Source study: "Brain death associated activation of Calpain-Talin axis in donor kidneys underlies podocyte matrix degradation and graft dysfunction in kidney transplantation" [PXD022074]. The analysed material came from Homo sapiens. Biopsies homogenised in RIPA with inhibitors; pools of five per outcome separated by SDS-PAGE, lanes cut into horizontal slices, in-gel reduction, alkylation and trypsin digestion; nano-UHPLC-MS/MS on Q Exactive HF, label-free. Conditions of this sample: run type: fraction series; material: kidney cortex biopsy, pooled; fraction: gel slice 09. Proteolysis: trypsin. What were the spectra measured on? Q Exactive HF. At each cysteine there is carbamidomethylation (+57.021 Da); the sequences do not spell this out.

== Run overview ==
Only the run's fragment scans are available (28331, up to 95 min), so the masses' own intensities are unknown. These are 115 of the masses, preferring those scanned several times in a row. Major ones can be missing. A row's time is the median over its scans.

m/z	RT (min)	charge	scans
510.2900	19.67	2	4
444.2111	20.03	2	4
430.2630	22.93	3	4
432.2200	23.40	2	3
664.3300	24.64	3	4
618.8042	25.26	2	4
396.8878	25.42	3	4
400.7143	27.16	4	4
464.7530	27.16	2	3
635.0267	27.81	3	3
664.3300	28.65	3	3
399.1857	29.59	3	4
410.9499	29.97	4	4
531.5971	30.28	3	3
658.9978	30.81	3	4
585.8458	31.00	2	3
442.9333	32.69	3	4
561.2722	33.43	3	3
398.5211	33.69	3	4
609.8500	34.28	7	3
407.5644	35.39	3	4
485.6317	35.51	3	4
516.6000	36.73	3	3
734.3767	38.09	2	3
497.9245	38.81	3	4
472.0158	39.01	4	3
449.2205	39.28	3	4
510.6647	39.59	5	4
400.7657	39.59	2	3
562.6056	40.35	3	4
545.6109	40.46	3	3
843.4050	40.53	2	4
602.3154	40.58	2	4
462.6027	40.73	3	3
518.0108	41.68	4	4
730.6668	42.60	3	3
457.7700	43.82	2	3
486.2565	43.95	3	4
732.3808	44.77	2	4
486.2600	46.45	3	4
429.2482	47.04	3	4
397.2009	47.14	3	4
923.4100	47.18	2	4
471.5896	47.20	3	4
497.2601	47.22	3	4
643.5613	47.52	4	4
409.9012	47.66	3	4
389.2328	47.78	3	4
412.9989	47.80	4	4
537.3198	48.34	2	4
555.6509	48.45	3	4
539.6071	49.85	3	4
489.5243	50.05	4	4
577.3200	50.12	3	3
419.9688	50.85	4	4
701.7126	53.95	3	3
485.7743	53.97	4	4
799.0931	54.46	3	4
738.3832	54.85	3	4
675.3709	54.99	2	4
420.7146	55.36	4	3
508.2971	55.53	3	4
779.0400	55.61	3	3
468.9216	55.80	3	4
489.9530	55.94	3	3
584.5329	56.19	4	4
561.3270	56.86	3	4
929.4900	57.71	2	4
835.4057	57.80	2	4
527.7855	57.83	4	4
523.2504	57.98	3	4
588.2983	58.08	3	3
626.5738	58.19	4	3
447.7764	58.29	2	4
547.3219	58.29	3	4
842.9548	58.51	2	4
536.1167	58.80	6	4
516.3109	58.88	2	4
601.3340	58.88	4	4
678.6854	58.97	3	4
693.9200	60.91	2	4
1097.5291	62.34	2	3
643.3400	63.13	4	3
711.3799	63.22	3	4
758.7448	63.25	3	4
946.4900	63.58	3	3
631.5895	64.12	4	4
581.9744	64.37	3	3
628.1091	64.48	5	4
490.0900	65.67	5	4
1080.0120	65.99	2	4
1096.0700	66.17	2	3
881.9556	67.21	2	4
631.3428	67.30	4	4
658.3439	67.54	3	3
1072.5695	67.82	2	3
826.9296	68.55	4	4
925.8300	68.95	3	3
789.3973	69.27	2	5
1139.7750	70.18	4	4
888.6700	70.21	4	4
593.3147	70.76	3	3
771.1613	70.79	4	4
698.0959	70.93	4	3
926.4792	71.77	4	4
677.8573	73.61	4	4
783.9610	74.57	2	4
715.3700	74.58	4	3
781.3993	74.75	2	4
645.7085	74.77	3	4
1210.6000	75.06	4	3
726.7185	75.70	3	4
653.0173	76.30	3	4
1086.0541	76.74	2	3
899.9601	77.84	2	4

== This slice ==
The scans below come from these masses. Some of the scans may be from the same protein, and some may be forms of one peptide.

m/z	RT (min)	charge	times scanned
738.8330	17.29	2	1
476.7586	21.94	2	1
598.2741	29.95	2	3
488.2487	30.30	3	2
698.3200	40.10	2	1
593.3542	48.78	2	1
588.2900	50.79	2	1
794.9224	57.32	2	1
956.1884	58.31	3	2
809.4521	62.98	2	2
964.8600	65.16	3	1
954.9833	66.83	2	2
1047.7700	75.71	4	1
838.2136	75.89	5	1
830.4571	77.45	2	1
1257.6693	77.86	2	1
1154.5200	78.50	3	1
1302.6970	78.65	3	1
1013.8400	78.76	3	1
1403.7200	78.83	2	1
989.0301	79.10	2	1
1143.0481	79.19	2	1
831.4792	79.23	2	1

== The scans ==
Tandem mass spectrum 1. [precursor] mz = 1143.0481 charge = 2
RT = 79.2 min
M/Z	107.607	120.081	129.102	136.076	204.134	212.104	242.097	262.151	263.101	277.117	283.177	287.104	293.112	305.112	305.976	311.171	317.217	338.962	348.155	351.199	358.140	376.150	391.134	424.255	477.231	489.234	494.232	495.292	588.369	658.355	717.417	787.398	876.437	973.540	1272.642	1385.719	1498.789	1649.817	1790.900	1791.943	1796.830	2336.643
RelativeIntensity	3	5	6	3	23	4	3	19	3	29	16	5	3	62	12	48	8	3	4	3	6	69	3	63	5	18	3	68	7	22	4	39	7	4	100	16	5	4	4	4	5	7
Fragment assignments:
| m/z | ion |
|---|---|
| 204.134 | y2 +GK |
| 317.217 | y3 +L |
| 588.369 | y6 +GTL |
| 717.417 | y7 +E |
| 973.540 | y9 +QQ |
| 1649.817 | y15 |
| 305.112 | b2 +[+42.0106]-DF |
| 376.150 | b3 +A |
| 489.234 | b4 +I |
| 129.102 | y1-H2O |
| 287.104 | b2-H2O |
| 358.140 | b3-H2O |
| 277.117 | a2 |
| 348.155 | a3 |
| 120.081 | Imm-F |
Best hit: [+42.0106]-DFAIFGFDEDLQQEGTLLGK, 40%

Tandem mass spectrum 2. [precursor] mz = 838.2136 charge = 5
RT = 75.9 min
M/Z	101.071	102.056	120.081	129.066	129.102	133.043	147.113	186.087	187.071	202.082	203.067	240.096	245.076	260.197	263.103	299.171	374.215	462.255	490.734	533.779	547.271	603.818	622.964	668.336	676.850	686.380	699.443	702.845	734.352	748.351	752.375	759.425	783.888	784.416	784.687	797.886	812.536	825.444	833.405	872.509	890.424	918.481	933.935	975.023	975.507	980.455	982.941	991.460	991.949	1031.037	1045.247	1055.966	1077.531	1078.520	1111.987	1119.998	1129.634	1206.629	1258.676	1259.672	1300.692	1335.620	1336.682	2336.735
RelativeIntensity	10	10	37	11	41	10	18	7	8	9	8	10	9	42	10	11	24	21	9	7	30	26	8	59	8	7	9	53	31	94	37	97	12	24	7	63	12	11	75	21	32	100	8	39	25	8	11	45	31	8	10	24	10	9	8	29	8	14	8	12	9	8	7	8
Fragment assignments:
| m/z | ion |
|---|---|
| 147.113 | y1 +K |
| 260.197 | y2 +L |
| 462.255 | y4 +SD |
| 759.425 | y7 +PSI |
| 872.509 | y8 +I |
| 1129.634 | y10 +EK |
| 1258.676 | y11 +E |
| 686.380 | y12²⁺ +L |
| 825.444 | y14²⁺ +MF |
| 918.481 | y16²⁺ +GE |
| 975.023 | y17²⁺ +L |
| 980.455 | b9 |
| 490.734 | b9²⁺ |
| 547.271 | b10²⁺ +L |
| 1206.629 | b11 +I |
| 603.818 | b11²⁺ |
| 668.336 | b12²⁺ +E |
| 748.351 | b13²⁺ +C |
| 797.886 | b14²⁺ +V |
| 833.405 | b15²⁺ +A |
| 890.424 | b16²⁺ +N |
| 933.935 | b17²⁺ +S |
| 622.964 | b17³⁺ |
| 991.460 | b18²⁺ +D |
| 1055.966 | b19²⁺ +E |
| 1119.998 | b20²⁺ +Q |
| 784.687 | b21³⁺ +L |
| 129.102 | y1-H2O |
| 982.941 | b18-NH3²⁺ |
| 186.087 | int(AN) |
| 187.071 | int(GE) |
| 202.082 | int(NS) |
| 203.067 | int(SD) |
| 245.076 | int(DE) |
| 299.171 | int(QLG) |
| 101.071 | Imm-Q |
| 102.056 | Imm-E |
| 120.081 | Imm-F |
| 133.043 | Imm-C(cam) |
| 1259.672 | y11 M+1 |
Best hit: AAATDHRQELIECVANSDEQLGEMFLEEKIPSISDLK, 99%

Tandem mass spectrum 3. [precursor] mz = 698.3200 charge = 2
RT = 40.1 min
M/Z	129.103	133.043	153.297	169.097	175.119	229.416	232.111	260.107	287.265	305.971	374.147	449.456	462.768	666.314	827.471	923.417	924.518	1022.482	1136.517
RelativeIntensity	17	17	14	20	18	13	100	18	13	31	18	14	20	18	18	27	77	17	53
Fragment assignments:
| m/z | ion |
|---|---|
| 175.119 | y1 +R |
| 666.314 | y5 |
| 923.417 | y7 +QE |
| 1022.482 | y8 +V |
| 1136.517 | y9 +N |
| 260.107 | b2 +CV |
| 374.147 | b3 +N |
| 133.043 | a1 |
| 232.111 | a2 |
Best hit: CVNVQEFEQSR, 99%

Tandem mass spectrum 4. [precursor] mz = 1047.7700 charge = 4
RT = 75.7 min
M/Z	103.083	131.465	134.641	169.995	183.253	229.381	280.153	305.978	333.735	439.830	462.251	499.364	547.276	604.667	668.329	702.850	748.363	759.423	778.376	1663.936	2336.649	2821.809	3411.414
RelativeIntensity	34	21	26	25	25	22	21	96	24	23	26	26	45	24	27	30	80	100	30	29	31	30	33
Fragment assignments:
| m/z | ion |
|---|---|
| 462.251 | y4 |
| 759.423 | y7 +PSI |
| 547.276 | b10²⁺ |
| 668.329 | b12²⁺ +IE |
| 748.363 | b13²⁺ +C |
Best hit: AAATDHRQELIECVANSDEQLGEMFLEEKIPSISDLK selected as M+1, 55% or AAATDHRQELIECVAN[+0.9840]SDEQLGEMFLEEKIPSISDLK, 5%

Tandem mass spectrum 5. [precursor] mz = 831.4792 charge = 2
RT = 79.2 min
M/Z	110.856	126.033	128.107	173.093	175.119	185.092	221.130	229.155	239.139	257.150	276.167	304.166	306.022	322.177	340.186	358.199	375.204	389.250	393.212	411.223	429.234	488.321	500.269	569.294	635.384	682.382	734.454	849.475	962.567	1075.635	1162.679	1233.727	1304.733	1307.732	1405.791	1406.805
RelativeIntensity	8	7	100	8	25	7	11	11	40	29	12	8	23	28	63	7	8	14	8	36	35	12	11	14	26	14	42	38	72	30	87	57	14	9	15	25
Fragment assignments:
| m/z | ion |
|---|---|
| 175.119 | y1 +R |
| 276.167 | y2 +T |
| 389.250 | y3 +L |
| 488.321 | y4 +V |
| 635.384 | y5 +F |
| 734.454 | y6 +V |
| 849.475 | y7 +D |
| 962.567 | y8 +L |
| 1075.635 | y9 +L |
| 1162.679 | y10 +S |
| 1233.727 | y11 +A |
| 1304.733 | y12 +A |
| 1405.791 | y13 +T |
| 257.150 | b2 +[+42.0106]-LT |
| 358.199 | b3 +T |
| 429.234 | b4 +A |
| 500.269 | b5 +A |
| 239.139 | b2-H2O |
| 340.186 | b3-H2O |
| 411.223 | b4-H2O |
| 569.294 | b6-H2O |
| 682.382 | b7-H2O |
| 128.107 | a1 |
| 229.155 | a2 |
| 173.093 | int(TA) |
| 1406.805 | y13 M+1 |
Best hit: [+42.0106]-LTTAASLLDVFVLTR, 85%

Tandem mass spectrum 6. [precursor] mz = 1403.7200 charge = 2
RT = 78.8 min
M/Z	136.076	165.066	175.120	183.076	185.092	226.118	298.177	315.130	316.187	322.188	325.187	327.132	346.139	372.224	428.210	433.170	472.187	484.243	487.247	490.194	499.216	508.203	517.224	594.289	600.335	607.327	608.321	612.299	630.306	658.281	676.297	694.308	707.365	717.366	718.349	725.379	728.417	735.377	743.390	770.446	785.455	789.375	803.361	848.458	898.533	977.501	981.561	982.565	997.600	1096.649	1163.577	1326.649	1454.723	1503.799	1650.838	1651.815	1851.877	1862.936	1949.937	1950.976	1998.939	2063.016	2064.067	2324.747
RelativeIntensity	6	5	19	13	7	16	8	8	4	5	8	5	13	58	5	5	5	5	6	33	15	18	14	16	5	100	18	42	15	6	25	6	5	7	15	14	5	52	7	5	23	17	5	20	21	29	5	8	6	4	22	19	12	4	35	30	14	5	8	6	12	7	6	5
Fragment assignments:
| m/z | ion |
|---|---|
| 372.224 | y3 +PQK |
| 487.247 | y4 +D |
| 600.335 | y5 +L |
| 728.417 | y6 +K |
| 785.455 | y7 +G |
| 898.533 | y8 +L |
| 997.600 | y9 +V |
| 1503.799 | y13 |
| 1862.936 | y16 +DED |
| 1949.937 | y17 +S |
| 2063.016 | y18 +L |
| 315.130 | b4 |
| 517.224 | b6 +TT |
| 630.306 | b7 +I |
| 743.390 | b8 +I |
| 499.216 | b6-H2O |
| 612.299 | b7-H2O |
| 725.379 | b8-H2O |
| 298.177 | int(TTI-H2O) |
| 316.187 | int(TTI) |
Best hit: GAADTTIILSDEDFMEVVLGKLDPQK selected as M+1, 99%

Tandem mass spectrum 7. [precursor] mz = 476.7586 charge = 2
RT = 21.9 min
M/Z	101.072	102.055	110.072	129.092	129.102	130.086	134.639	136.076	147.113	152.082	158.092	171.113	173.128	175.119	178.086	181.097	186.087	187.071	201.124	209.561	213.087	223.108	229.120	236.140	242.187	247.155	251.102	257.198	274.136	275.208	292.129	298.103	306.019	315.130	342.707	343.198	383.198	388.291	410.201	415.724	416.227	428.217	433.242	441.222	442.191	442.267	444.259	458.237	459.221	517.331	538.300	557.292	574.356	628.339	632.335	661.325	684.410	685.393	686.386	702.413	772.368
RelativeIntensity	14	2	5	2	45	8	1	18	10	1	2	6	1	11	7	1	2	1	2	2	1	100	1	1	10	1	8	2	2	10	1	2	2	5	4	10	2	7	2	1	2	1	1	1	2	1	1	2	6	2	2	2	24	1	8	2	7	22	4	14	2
Fragment assignments:
| m/z | ion |
|---|---|
| 147.113 | y1 +K |
| 275.208 | y2 +K |
| 388.291 | y3 +L |
| 517.331 | y4 +E |
| 574.356 | y5 +G |
| 702.413 | y6 +Q |
| 433.242 | y7²⁺ +Y |
| 251.102 | b2 +SY |
| 129.102 | y1-H2O |
| 130.086 | y1-NH3 |
| 257.198 | y2-H2O |
| 685.393 | y6-NH3 |
| 342.707 | y6-H2O²⁺ |
| 343.198 | y6-NH3²⁺ |
| 223.108 | a2 |
| 158.092 | int(QG-CO) |
| 186.087 | int(QG) |
| 187.071 | int(GE) |
| 242.187 | int(LK) |
| 292.129 | int(YQ) |
| 315.130 | int(QGE) |
| 101.072 | Imm-Q |
| 102.055 | Imm-E |
| 136.076 | Imm-Y |
Best hit: SYQGELKK, 99%

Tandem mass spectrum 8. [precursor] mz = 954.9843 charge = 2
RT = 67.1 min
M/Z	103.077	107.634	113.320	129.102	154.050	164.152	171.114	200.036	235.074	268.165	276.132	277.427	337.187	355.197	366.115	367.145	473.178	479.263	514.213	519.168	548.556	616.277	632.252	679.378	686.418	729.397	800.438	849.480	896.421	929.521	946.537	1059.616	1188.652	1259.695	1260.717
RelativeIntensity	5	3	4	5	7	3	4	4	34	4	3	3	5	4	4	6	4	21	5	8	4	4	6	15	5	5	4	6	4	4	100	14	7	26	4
Fragment assignments:
| m/z | ion |
|---|---|
| 479.263 | y4 |
| 679.378 | y6 +SI |
| 849.480 | y8 +GL |
| 946.537 | y9 +P |
| 1059.616 | y10 +I |
| 1188.652 | y11 +E |
| 1259.695 | y12 +A |
| 235.074 | b2 +SM[+15.9949] |
| 366.115 | b3 +M |
| 129.102 | y1-H2O |
| 929.521 | y9-NH3 |
| 473.178 | b6-CH4SO |
| 519.168 | b6-H2O |
| 632.252 | b7-H2O |
| 171.114 | int(GL) |
| 268.165 | int(IPG) |
| 355.197 | int(PGLS) |
Best hit: SM[+15.9949]MGGGLAEIPGLSINFAK, 95%

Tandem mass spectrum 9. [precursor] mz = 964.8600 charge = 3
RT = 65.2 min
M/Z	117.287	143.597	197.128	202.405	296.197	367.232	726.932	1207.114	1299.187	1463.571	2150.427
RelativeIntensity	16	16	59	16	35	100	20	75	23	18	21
Fragment assignments:
| m/z | ion |
|---|---|
| 1299.187 | y24²⁺ |
| 197.128 | b2 +[+26.0157]-VA |
| 296.197 | b3 +V |
| 367.232 | b4 +A |
Best hit: [+26.0157]-VAVAIPNRPPDAVLTDTTSLNQAALYR, 40%

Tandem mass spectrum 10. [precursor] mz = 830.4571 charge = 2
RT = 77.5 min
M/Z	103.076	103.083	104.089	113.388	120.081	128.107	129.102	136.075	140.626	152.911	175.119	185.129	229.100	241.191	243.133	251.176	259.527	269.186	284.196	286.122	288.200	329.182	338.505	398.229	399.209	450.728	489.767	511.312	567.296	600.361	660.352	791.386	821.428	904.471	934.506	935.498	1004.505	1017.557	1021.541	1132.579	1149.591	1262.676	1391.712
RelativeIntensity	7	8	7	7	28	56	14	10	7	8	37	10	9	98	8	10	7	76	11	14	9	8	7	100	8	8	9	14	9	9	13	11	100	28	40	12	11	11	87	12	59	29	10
Fragment assignments:
| m/z | ion |
|---|---|
| 175.119 | y1 +R |
| 288.200 | y2 +L |
| 821.428 | y7 |
| 934.506 | y8 +I |
| 1021.541 | y9 +S |
| 1149.591 | y10 +Q |
| 1262.676 | y11 +L |
| 1391.712 | y12 +E |
| 269.186 | b2 +[+42.0106]-LL |
| 398.229 | b3 +E |
| 511.312 | b4 +L |
| 1004.505 | y9-NH3 |
| 1132.579 | y10-NH3 |
| 251.176 | b2-H2O |
| 128.107 | a1 |
| 241.191 | a2 |
| 243.133 | int(LE) |
| 329.182 | int(LQS) |
| 120.081 | Imm-F |
Best hit: [+42.0106]-LLELQSIGTNNFLR, 80%

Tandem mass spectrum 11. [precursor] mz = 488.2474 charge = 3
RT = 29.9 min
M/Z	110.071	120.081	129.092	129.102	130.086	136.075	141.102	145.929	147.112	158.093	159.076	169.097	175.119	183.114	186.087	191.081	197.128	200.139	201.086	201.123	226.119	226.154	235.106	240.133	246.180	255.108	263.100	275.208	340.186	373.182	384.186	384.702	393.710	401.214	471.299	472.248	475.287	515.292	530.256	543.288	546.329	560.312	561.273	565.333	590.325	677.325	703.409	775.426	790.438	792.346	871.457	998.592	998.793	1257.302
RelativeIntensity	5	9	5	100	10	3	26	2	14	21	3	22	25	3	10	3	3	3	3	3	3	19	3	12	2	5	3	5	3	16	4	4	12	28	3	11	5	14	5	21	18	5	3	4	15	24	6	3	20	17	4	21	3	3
Fragment assignments:
| m/z | ion |
|---|---|
| 175.119 | y1 +R |
| 401.214 | y3 +PE |
| 530.256 | y4 +E |
| 677.325 | y5 +F |
| 792.346 | y6 +D |
| 373.182 | b3 +RSE |
| 472.248 | b4 +V |
| 543.288 | b5 +A |
| 393.710 | b7²⁺ +KD |
| 158.093 | y1-NH3 |
| 384.186 | y3-NH3 |
| 384.702 | b7-H2O²⁺ |
| 515.292 | a5 |
| 120.081 | Imm-F |
Best hit: RSEVAKDFEPER, 99%

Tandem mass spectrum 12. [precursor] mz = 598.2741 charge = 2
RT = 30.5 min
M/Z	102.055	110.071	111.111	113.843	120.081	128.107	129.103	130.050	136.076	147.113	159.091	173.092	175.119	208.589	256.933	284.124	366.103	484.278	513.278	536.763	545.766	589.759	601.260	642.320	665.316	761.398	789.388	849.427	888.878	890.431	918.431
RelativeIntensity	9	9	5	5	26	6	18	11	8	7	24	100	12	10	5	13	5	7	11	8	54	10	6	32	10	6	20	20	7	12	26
Fragment assignments: -
Best hit: no confident match

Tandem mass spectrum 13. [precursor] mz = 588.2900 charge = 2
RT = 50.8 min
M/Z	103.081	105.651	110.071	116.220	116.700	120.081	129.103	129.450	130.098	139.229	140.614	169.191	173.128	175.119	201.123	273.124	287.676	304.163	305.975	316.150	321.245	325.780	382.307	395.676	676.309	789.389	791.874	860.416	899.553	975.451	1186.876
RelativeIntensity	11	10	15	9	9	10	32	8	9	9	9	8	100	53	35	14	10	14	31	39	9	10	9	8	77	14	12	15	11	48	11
Fragment assignments:
| m/z | ion |
|---|---|
| 175.119 | y1 +R |
| 304.163 | y2 +E |
| 676.309 | y5 +GWE |
| 789.389 | y6 +L |
| 975.451 | y8 +DA |
| 201.123 | b2 +SL |
| 316.150 | b3 +D |
| 173.128 | a2 |
Best hit: SLDALGWEER, 99%

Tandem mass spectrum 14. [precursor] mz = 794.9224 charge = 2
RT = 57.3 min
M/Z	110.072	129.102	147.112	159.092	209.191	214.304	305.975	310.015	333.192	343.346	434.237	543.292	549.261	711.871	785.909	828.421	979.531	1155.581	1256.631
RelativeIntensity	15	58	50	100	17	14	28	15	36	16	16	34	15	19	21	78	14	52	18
Fragment assignments:
| m/z | ion |
|---|---|
| 147.112 | y1 +K |
| 333.192 | y2 +W |
| 434.237 | y3 +T |
| 549.261 | y4 +D |
| 543.292 | b5 |
| 828.421 | b8 +GLD |
| 1155.581 | b11 +LVD |
| 1256.631 | b12 +T |
| 129.102 | y1-H2O |
| 785.909 | parent-H2O²⁺ |
| 159.092 | Imm-W |
Best hit: GTRLDGLDLVDTWK, 90%

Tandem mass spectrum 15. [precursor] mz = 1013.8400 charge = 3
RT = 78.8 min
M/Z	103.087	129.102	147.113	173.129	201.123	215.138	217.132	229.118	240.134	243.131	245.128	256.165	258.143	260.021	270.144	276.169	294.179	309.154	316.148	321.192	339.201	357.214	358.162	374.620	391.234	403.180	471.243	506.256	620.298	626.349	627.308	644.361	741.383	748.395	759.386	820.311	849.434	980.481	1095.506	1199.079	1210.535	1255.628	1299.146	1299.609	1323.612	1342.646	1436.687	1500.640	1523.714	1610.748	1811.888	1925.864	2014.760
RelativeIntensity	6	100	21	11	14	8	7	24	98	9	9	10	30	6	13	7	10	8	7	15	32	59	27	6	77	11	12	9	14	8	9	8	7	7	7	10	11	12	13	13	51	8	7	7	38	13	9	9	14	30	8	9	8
Fragment assignments:
| m/z | ion |
|---|---|
| 147.113 | y1 +K |
| 294.179 | y2 +F |
| 391.234 | y3 +P |
| 506.256 | y4 +D |
| 620.298 | y5 +N |
| 748.395 | y6 +K |
| 849.434 | y7 +T |
| 980.481 | y8 +M |
| 1095.506 | y9 +D |
| 1210.535 | y10 +D |
| 1323.612 | y11 +L |
| 1436.687 | y12 +L |
| 1523.714 | y13 +S |
| 1610.748 | y14 +S |
| 258.143 | b2 +EK |
| 357.214 | b3 +V |
| 644.361 | b6 +SSI |
| 759.386 | b7 +D |
| 129.102 | y1-H2O |
| 276.169 | y2-H2O |
| 240.134 | b2-H2O |
| 339.201 | b3-H2O |
| 626.349 | b6-H2O |
| 741.383 | b7-H2O |
| 1299.609 | b12-NH3 |
| 173.129 | int(SI-CO) |
| 201.123 | int(SI) |
| 215.138 | int(LE-CO) |
| 217.132 | int(PF-CO) |
| 229.118 | int(ID) |
| 243.131 | int(LE) |
| 245.128 | int(PF) |
| 316.148 | int(SID) |
| 403.180 | int(SSID) |
| 471.243 | int(IDLE) |
Best hit: EKVSSIDLEIDSLSSLLDDMTKNDPFK, 99%

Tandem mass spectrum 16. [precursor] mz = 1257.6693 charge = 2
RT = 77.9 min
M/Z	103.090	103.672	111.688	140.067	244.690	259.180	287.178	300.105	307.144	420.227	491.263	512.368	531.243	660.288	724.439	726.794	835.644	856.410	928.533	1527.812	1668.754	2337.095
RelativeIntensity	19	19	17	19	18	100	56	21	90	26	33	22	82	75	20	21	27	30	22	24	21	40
Fragment assignments:
| m/z | ion |
|---|---|
| 307.144 | y2 +CK |
| 420.227 | y3 +L |
| 491.263 | y4 +A |
| 928.533 | y8 |
| 1527.812 | y13 |
| 287.178 | b2 +[+26.0157]-LF |
| 531.243 | b4 +ED |
| 660.288 | b5 +E |
| 856.410 | b7-H2O |
| 259.180 | a2 |
Best hit: [+26.0157]-LFEDELTLDNLTRPQLVALCK, 40%

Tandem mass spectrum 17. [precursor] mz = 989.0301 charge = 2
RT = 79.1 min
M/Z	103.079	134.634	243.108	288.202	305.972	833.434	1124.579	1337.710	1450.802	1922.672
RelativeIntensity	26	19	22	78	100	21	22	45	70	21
Fragment assignments:
| m/z | ion |
|---|---|
| 288.202 | y2 +IR |
| 1337.710 | y11 |
| 1450.802 | y12 +L |
| 243.108 | b3 +NAG |
Best hit: NAGNAVLFETVLTIMDIR, 60%

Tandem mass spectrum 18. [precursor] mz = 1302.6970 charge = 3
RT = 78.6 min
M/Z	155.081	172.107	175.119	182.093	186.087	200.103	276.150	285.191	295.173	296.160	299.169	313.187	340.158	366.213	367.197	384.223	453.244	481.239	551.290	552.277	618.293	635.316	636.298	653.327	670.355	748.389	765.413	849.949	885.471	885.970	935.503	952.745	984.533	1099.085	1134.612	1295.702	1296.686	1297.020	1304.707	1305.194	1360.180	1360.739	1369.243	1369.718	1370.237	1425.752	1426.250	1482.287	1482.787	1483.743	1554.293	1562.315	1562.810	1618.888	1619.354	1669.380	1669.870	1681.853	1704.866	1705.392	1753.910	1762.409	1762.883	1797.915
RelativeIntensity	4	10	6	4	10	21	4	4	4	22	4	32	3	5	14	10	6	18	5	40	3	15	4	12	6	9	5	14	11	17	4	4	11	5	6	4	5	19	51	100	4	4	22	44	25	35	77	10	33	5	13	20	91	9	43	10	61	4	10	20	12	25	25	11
Fragment assignments:
| m/z | ion |
|---|---|
| 175.119 | y1 +R |
| 849.949 | y15²⁺ |
| 885.471 | y16²⁺ +A |
| 984.533 | y18²⁺ +VV |
| 1304.707 | y24²⁺ |
| 1369.243 | y25²⁺ +E |
| 1425.752 | y26²⁺ +L |
| 1482.287 | y27²⁺ +I |
| 1562.315 | y28²⁺ +C |
| 1618.888 | y29²⁺ +L |
| 1669.380 | y30²⁺ +T |
| 200.103 | b2 +QA |
| 313.187 | b3 +L |
| 384.223 | b4 +A |
| 670.355 | b7 +NAT |
| 1681.853 | y15-NH3 |
| 1295.702 | y24-H2O²⁺ |
| 1360.739 | y25-NH3²⁺ |
| 182.093 | b2-H2O |
| 295.173 | b3-H2O |
| 296.160 | b3-NH3 |
| 366.213 | b4-H2O |
| 367.197 | b4-NH3 |
| 481.239 | b5-NH3 |
| 551.290 | b6-H2O |
| 552.277 | b6-NH3 |
| 653.327 | b7-NH3 |
| 765.413 | b8-H2O |
| 172.107 | a2 |
| 285.191 | a3 |
| 1296.686 | parent-H2O³⁺ |
| 1297.020 | parent-NH3³⁺ |
| 299.169 | int(LAN) |
| 885.970 | y16²⁺ M+1 |
| 1426.250 | y26²⁺ M+1 |
| 1482.787 | y27²⁺ M+1 |
Best hit: QALANATLCILEPIMAVEVVAPNEFQGQVIAGINRR, 90%

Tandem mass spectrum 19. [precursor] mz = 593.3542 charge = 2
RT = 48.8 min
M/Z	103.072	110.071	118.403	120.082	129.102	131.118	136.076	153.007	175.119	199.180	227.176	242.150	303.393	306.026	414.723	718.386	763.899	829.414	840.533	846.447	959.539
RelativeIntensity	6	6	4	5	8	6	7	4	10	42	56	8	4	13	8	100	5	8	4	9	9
Fragment assignments:
| m/z | ion |
|---|---|
| 175.119 | y1 +R |
| 718.386 | y6 |
| 846.447 | y7 +Q |
| 959.539 | y8 +L |
| 227.176 | b2 +LL |
| 829.414 | y7-NH3 |
| 414.723 | y7-H2O²⁺ |
| 199.180 | a2 |
| 242.150 | int(LQ) |
| 136.076 | Imm-Y |
Best hit: LLLQPSPYVR, 90%

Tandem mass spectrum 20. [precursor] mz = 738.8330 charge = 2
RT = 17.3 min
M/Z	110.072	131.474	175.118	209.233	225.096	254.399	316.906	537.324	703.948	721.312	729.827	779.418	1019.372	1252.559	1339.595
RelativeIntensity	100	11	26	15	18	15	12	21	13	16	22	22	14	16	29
Fragment assignments:
| m/z | ion |
|---|---|
| 175.118 | y1 +R |
| 537.324 | y4 +PHK |
| 779.418 | y7 +GGQ |
| 1252.559 | y11 |
| 1339.595 | y12 +S |
| 225.096 | b2 +HS |
| 1019.372 | b10-H2O |
| 729.827 | parent-H2O²⁺ |
| 110.072 | Imm-H |
Best hit: HSDENDGGQPHKR, 90%

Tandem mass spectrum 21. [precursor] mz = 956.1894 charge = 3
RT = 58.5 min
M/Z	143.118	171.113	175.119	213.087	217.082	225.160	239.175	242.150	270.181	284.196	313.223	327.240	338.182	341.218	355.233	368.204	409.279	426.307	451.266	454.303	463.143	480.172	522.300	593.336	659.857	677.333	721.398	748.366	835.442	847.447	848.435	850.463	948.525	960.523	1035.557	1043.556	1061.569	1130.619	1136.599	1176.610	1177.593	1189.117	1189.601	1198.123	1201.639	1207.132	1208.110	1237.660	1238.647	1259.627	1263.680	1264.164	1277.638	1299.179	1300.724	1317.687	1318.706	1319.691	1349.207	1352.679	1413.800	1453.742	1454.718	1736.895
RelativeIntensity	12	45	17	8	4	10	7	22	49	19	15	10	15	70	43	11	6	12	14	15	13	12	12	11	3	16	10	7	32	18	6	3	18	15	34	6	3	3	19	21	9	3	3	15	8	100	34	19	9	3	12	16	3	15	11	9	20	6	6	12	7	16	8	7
Fragment assignments:
| m/z | ion |
|---|---|
| 175.119 | y1 +R |
| 338.182 | y2 +Y |
| 451.266 | y3 +L |
| 522.300 | y4 +A |
| 593.336 | y5 +A |
| 721.398 | y6 +Q |
| 835.442 | y7 +N |
| 948.525 | y8 +L |
| 1035.557 | y9 +S |
| 1136.599 | y10 +T |
| 1237.660 | y11 +T |
| 1352.679 | y12 +D |
| 1453.742 | y13 +T |
| 1736.895 | y16 +AVL |
| 1207.132 | y22²⁺ |
| 1263.680 | y23²⁺ +I |
| 1299.179 | y24²⁺ +A |
| 171.113 | b2 +VA |
| 270.181 | b3 +V |
| 341.218 | b4 +A |
| 454.303 | b5 +I |
| 1130.619 | b11 |
| 1300.724 | b13 +AV |
| 1413.800 | b14 +L |
| 1198.123 | y22-H2O²⁺ |
| 143.118 | a2 |
| 313.223 | a4 |
| 426.307 | a5 |
| 213.087 | int(PD) |
| 217.082 | int(TD) |
| 242.150 | int(AVA) |
| 284.196 | int(VAI) |
| 355.233 | int(AVAI) |
| 368.204 | int(PNR) |
| 677.333 | int(PNRPPD) |
Best hit: VAVAIPNRPPDAVLTDTTSLNQAALYR, 99%

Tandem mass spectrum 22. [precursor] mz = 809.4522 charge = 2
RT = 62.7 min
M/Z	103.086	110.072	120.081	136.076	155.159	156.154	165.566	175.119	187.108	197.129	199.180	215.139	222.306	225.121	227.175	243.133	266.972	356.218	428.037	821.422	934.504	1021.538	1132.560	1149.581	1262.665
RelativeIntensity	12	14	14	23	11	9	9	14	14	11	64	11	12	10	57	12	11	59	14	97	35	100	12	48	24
Fragment assignments:
| m/z | ion |
|---|---|
| 175.119 | y1 +R |
| 821.422 | y7 |
| 934.504 | y8 +I |
| 1021.538 | y9 +S |
| 1149.581 | y10 +Q |
| 1262.665 | y11 +L |
| 227.175 | b2 +LL |
| 356.218 | b3 +E |
| 1132.560 | y10-NH3 |
| 199.180 | a2 |
| 215.139 | int(LE-CO) |
| 225.121 | int(LE-H2O) |
| 243.133 | int(LE) |
| 120.081 | Imm-F |
Best hit: LLELQSIGTNNFLR, 99%

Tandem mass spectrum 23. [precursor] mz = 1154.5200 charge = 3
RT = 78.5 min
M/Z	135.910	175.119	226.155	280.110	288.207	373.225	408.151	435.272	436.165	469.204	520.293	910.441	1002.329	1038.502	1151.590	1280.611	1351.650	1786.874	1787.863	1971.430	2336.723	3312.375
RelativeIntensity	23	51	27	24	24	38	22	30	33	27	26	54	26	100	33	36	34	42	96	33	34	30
Fragment assignments:
| m/z | ion |
|---|---|
| 175.119 | y1 +R |
| 288.207 | y2 +L |
| 435.272 | y3 +F |
| 910.441 | y7 |
| 1038.502 | y8 +Q |
| 1151.590 | y9 +I |
| 1280.611 | y10 +E |
| 1351.650 | y11 +A |
| 436.165 | b3 +CFQ |
| 280.110 | a2 |
Best hit: CFQQDDAHIFCTTDQLEAEIQSCLDFLR selected as M+1, 85%

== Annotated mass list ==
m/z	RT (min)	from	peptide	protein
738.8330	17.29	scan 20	HSDENDGGQPHKR	NCBP1
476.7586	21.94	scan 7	SYQGELKK	GFM1
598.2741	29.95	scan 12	not assigned	-
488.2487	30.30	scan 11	RSEVAKDFEPER	LETM1
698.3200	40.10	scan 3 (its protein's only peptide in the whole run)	CVNVQEFEQSR	STON1 (rests on one peptide)
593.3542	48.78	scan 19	LLLQPSPYVR	AP1G2
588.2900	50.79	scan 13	SLDALGWEER	PANK4
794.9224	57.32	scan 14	GTRLDGLDLVDTWK	ALPL
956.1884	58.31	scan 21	VAVAIPNRPPDAVLTDTTSLNQAALYR	HSD17B4
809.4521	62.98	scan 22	LLELQSIGTNNFLR	LETM1
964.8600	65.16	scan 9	[+26.0157]-VAVAIPNRPPDAVLTDTTSLNQAALYR (only a guess)	HSD17B4, if the peptide is right
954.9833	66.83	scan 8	SM[+15.9949]MGGGLAEIPGLSINFAK	HSD17B4
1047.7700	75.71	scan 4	AAATDHRQELIECVANSDEQLGEMFLEEKIPSISDLK selected as M+1 (uncertain)	GFM1, if the peptide is right
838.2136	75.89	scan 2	AAATDHRQELIECVANSDEQLGEMFLEEKIPSISDLK	GFM1
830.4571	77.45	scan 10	[+42.0106]-LLELQSIGTNNFLR (uncertain)	LETM1, if the peptide is right
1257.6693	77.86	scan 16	[+26.0157]-LFEDELTLDNLTRPQLVALCK (only a guess)	LETM1, if the peptide is right
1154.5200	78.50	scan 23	CFQQDDAHIFCTTDQLEAEIQSCLDFLR selected as M+1	TARS2
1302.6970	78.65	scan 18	QALANATLCILEPIMAVEVVAPNEFQGQVIAGINRR	GFM1
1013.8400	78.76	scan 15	EKVSSIDLEIDSLSSLLDDMTKNDPFK	ZYX
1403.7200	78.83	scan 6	GAADTTIILSDEDFMEVVLGKLDPQK selected as M+1	HSD17B4
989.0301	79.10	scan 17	NAGNAVLFETVLTIMDIR (uncertain)	AP1G2, if the peptide is right
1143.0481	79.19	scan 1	[+42.0106]-DFAIFGFDEDLQQEGTLLGK (only a guess)	SUN2, if the peptide is right
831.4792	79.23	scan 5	[+42.0106]-LTTAASLLDVFVLTR	SUN2

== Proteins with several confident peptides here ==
- Scans 2, 7 and 18: 3 peptides of Elongation factor G, mitochondrial (GFM1, Q96RP9). These scans cover residues 244-280, 373-380 and 636-671 of its 751 residues. Scan 4 may belong here too.
- Scans 6, 8 and 21: 3 peptides of Peroxisomal multifunctional enzyme type 2 (HSD17B4, P51659). These scans cover residues 385-403, 480-506 and 682-707 of its 736 residues. Scan 9 may belong here too.
- Scans 11 and 22: 2 peptides of Mitochondrial proton/calcium exchanger protein (LETM1, O95202). These scans cover residues 332-345 and 488-499 of its 739 residues. Scans 10 and 16 may belong here too.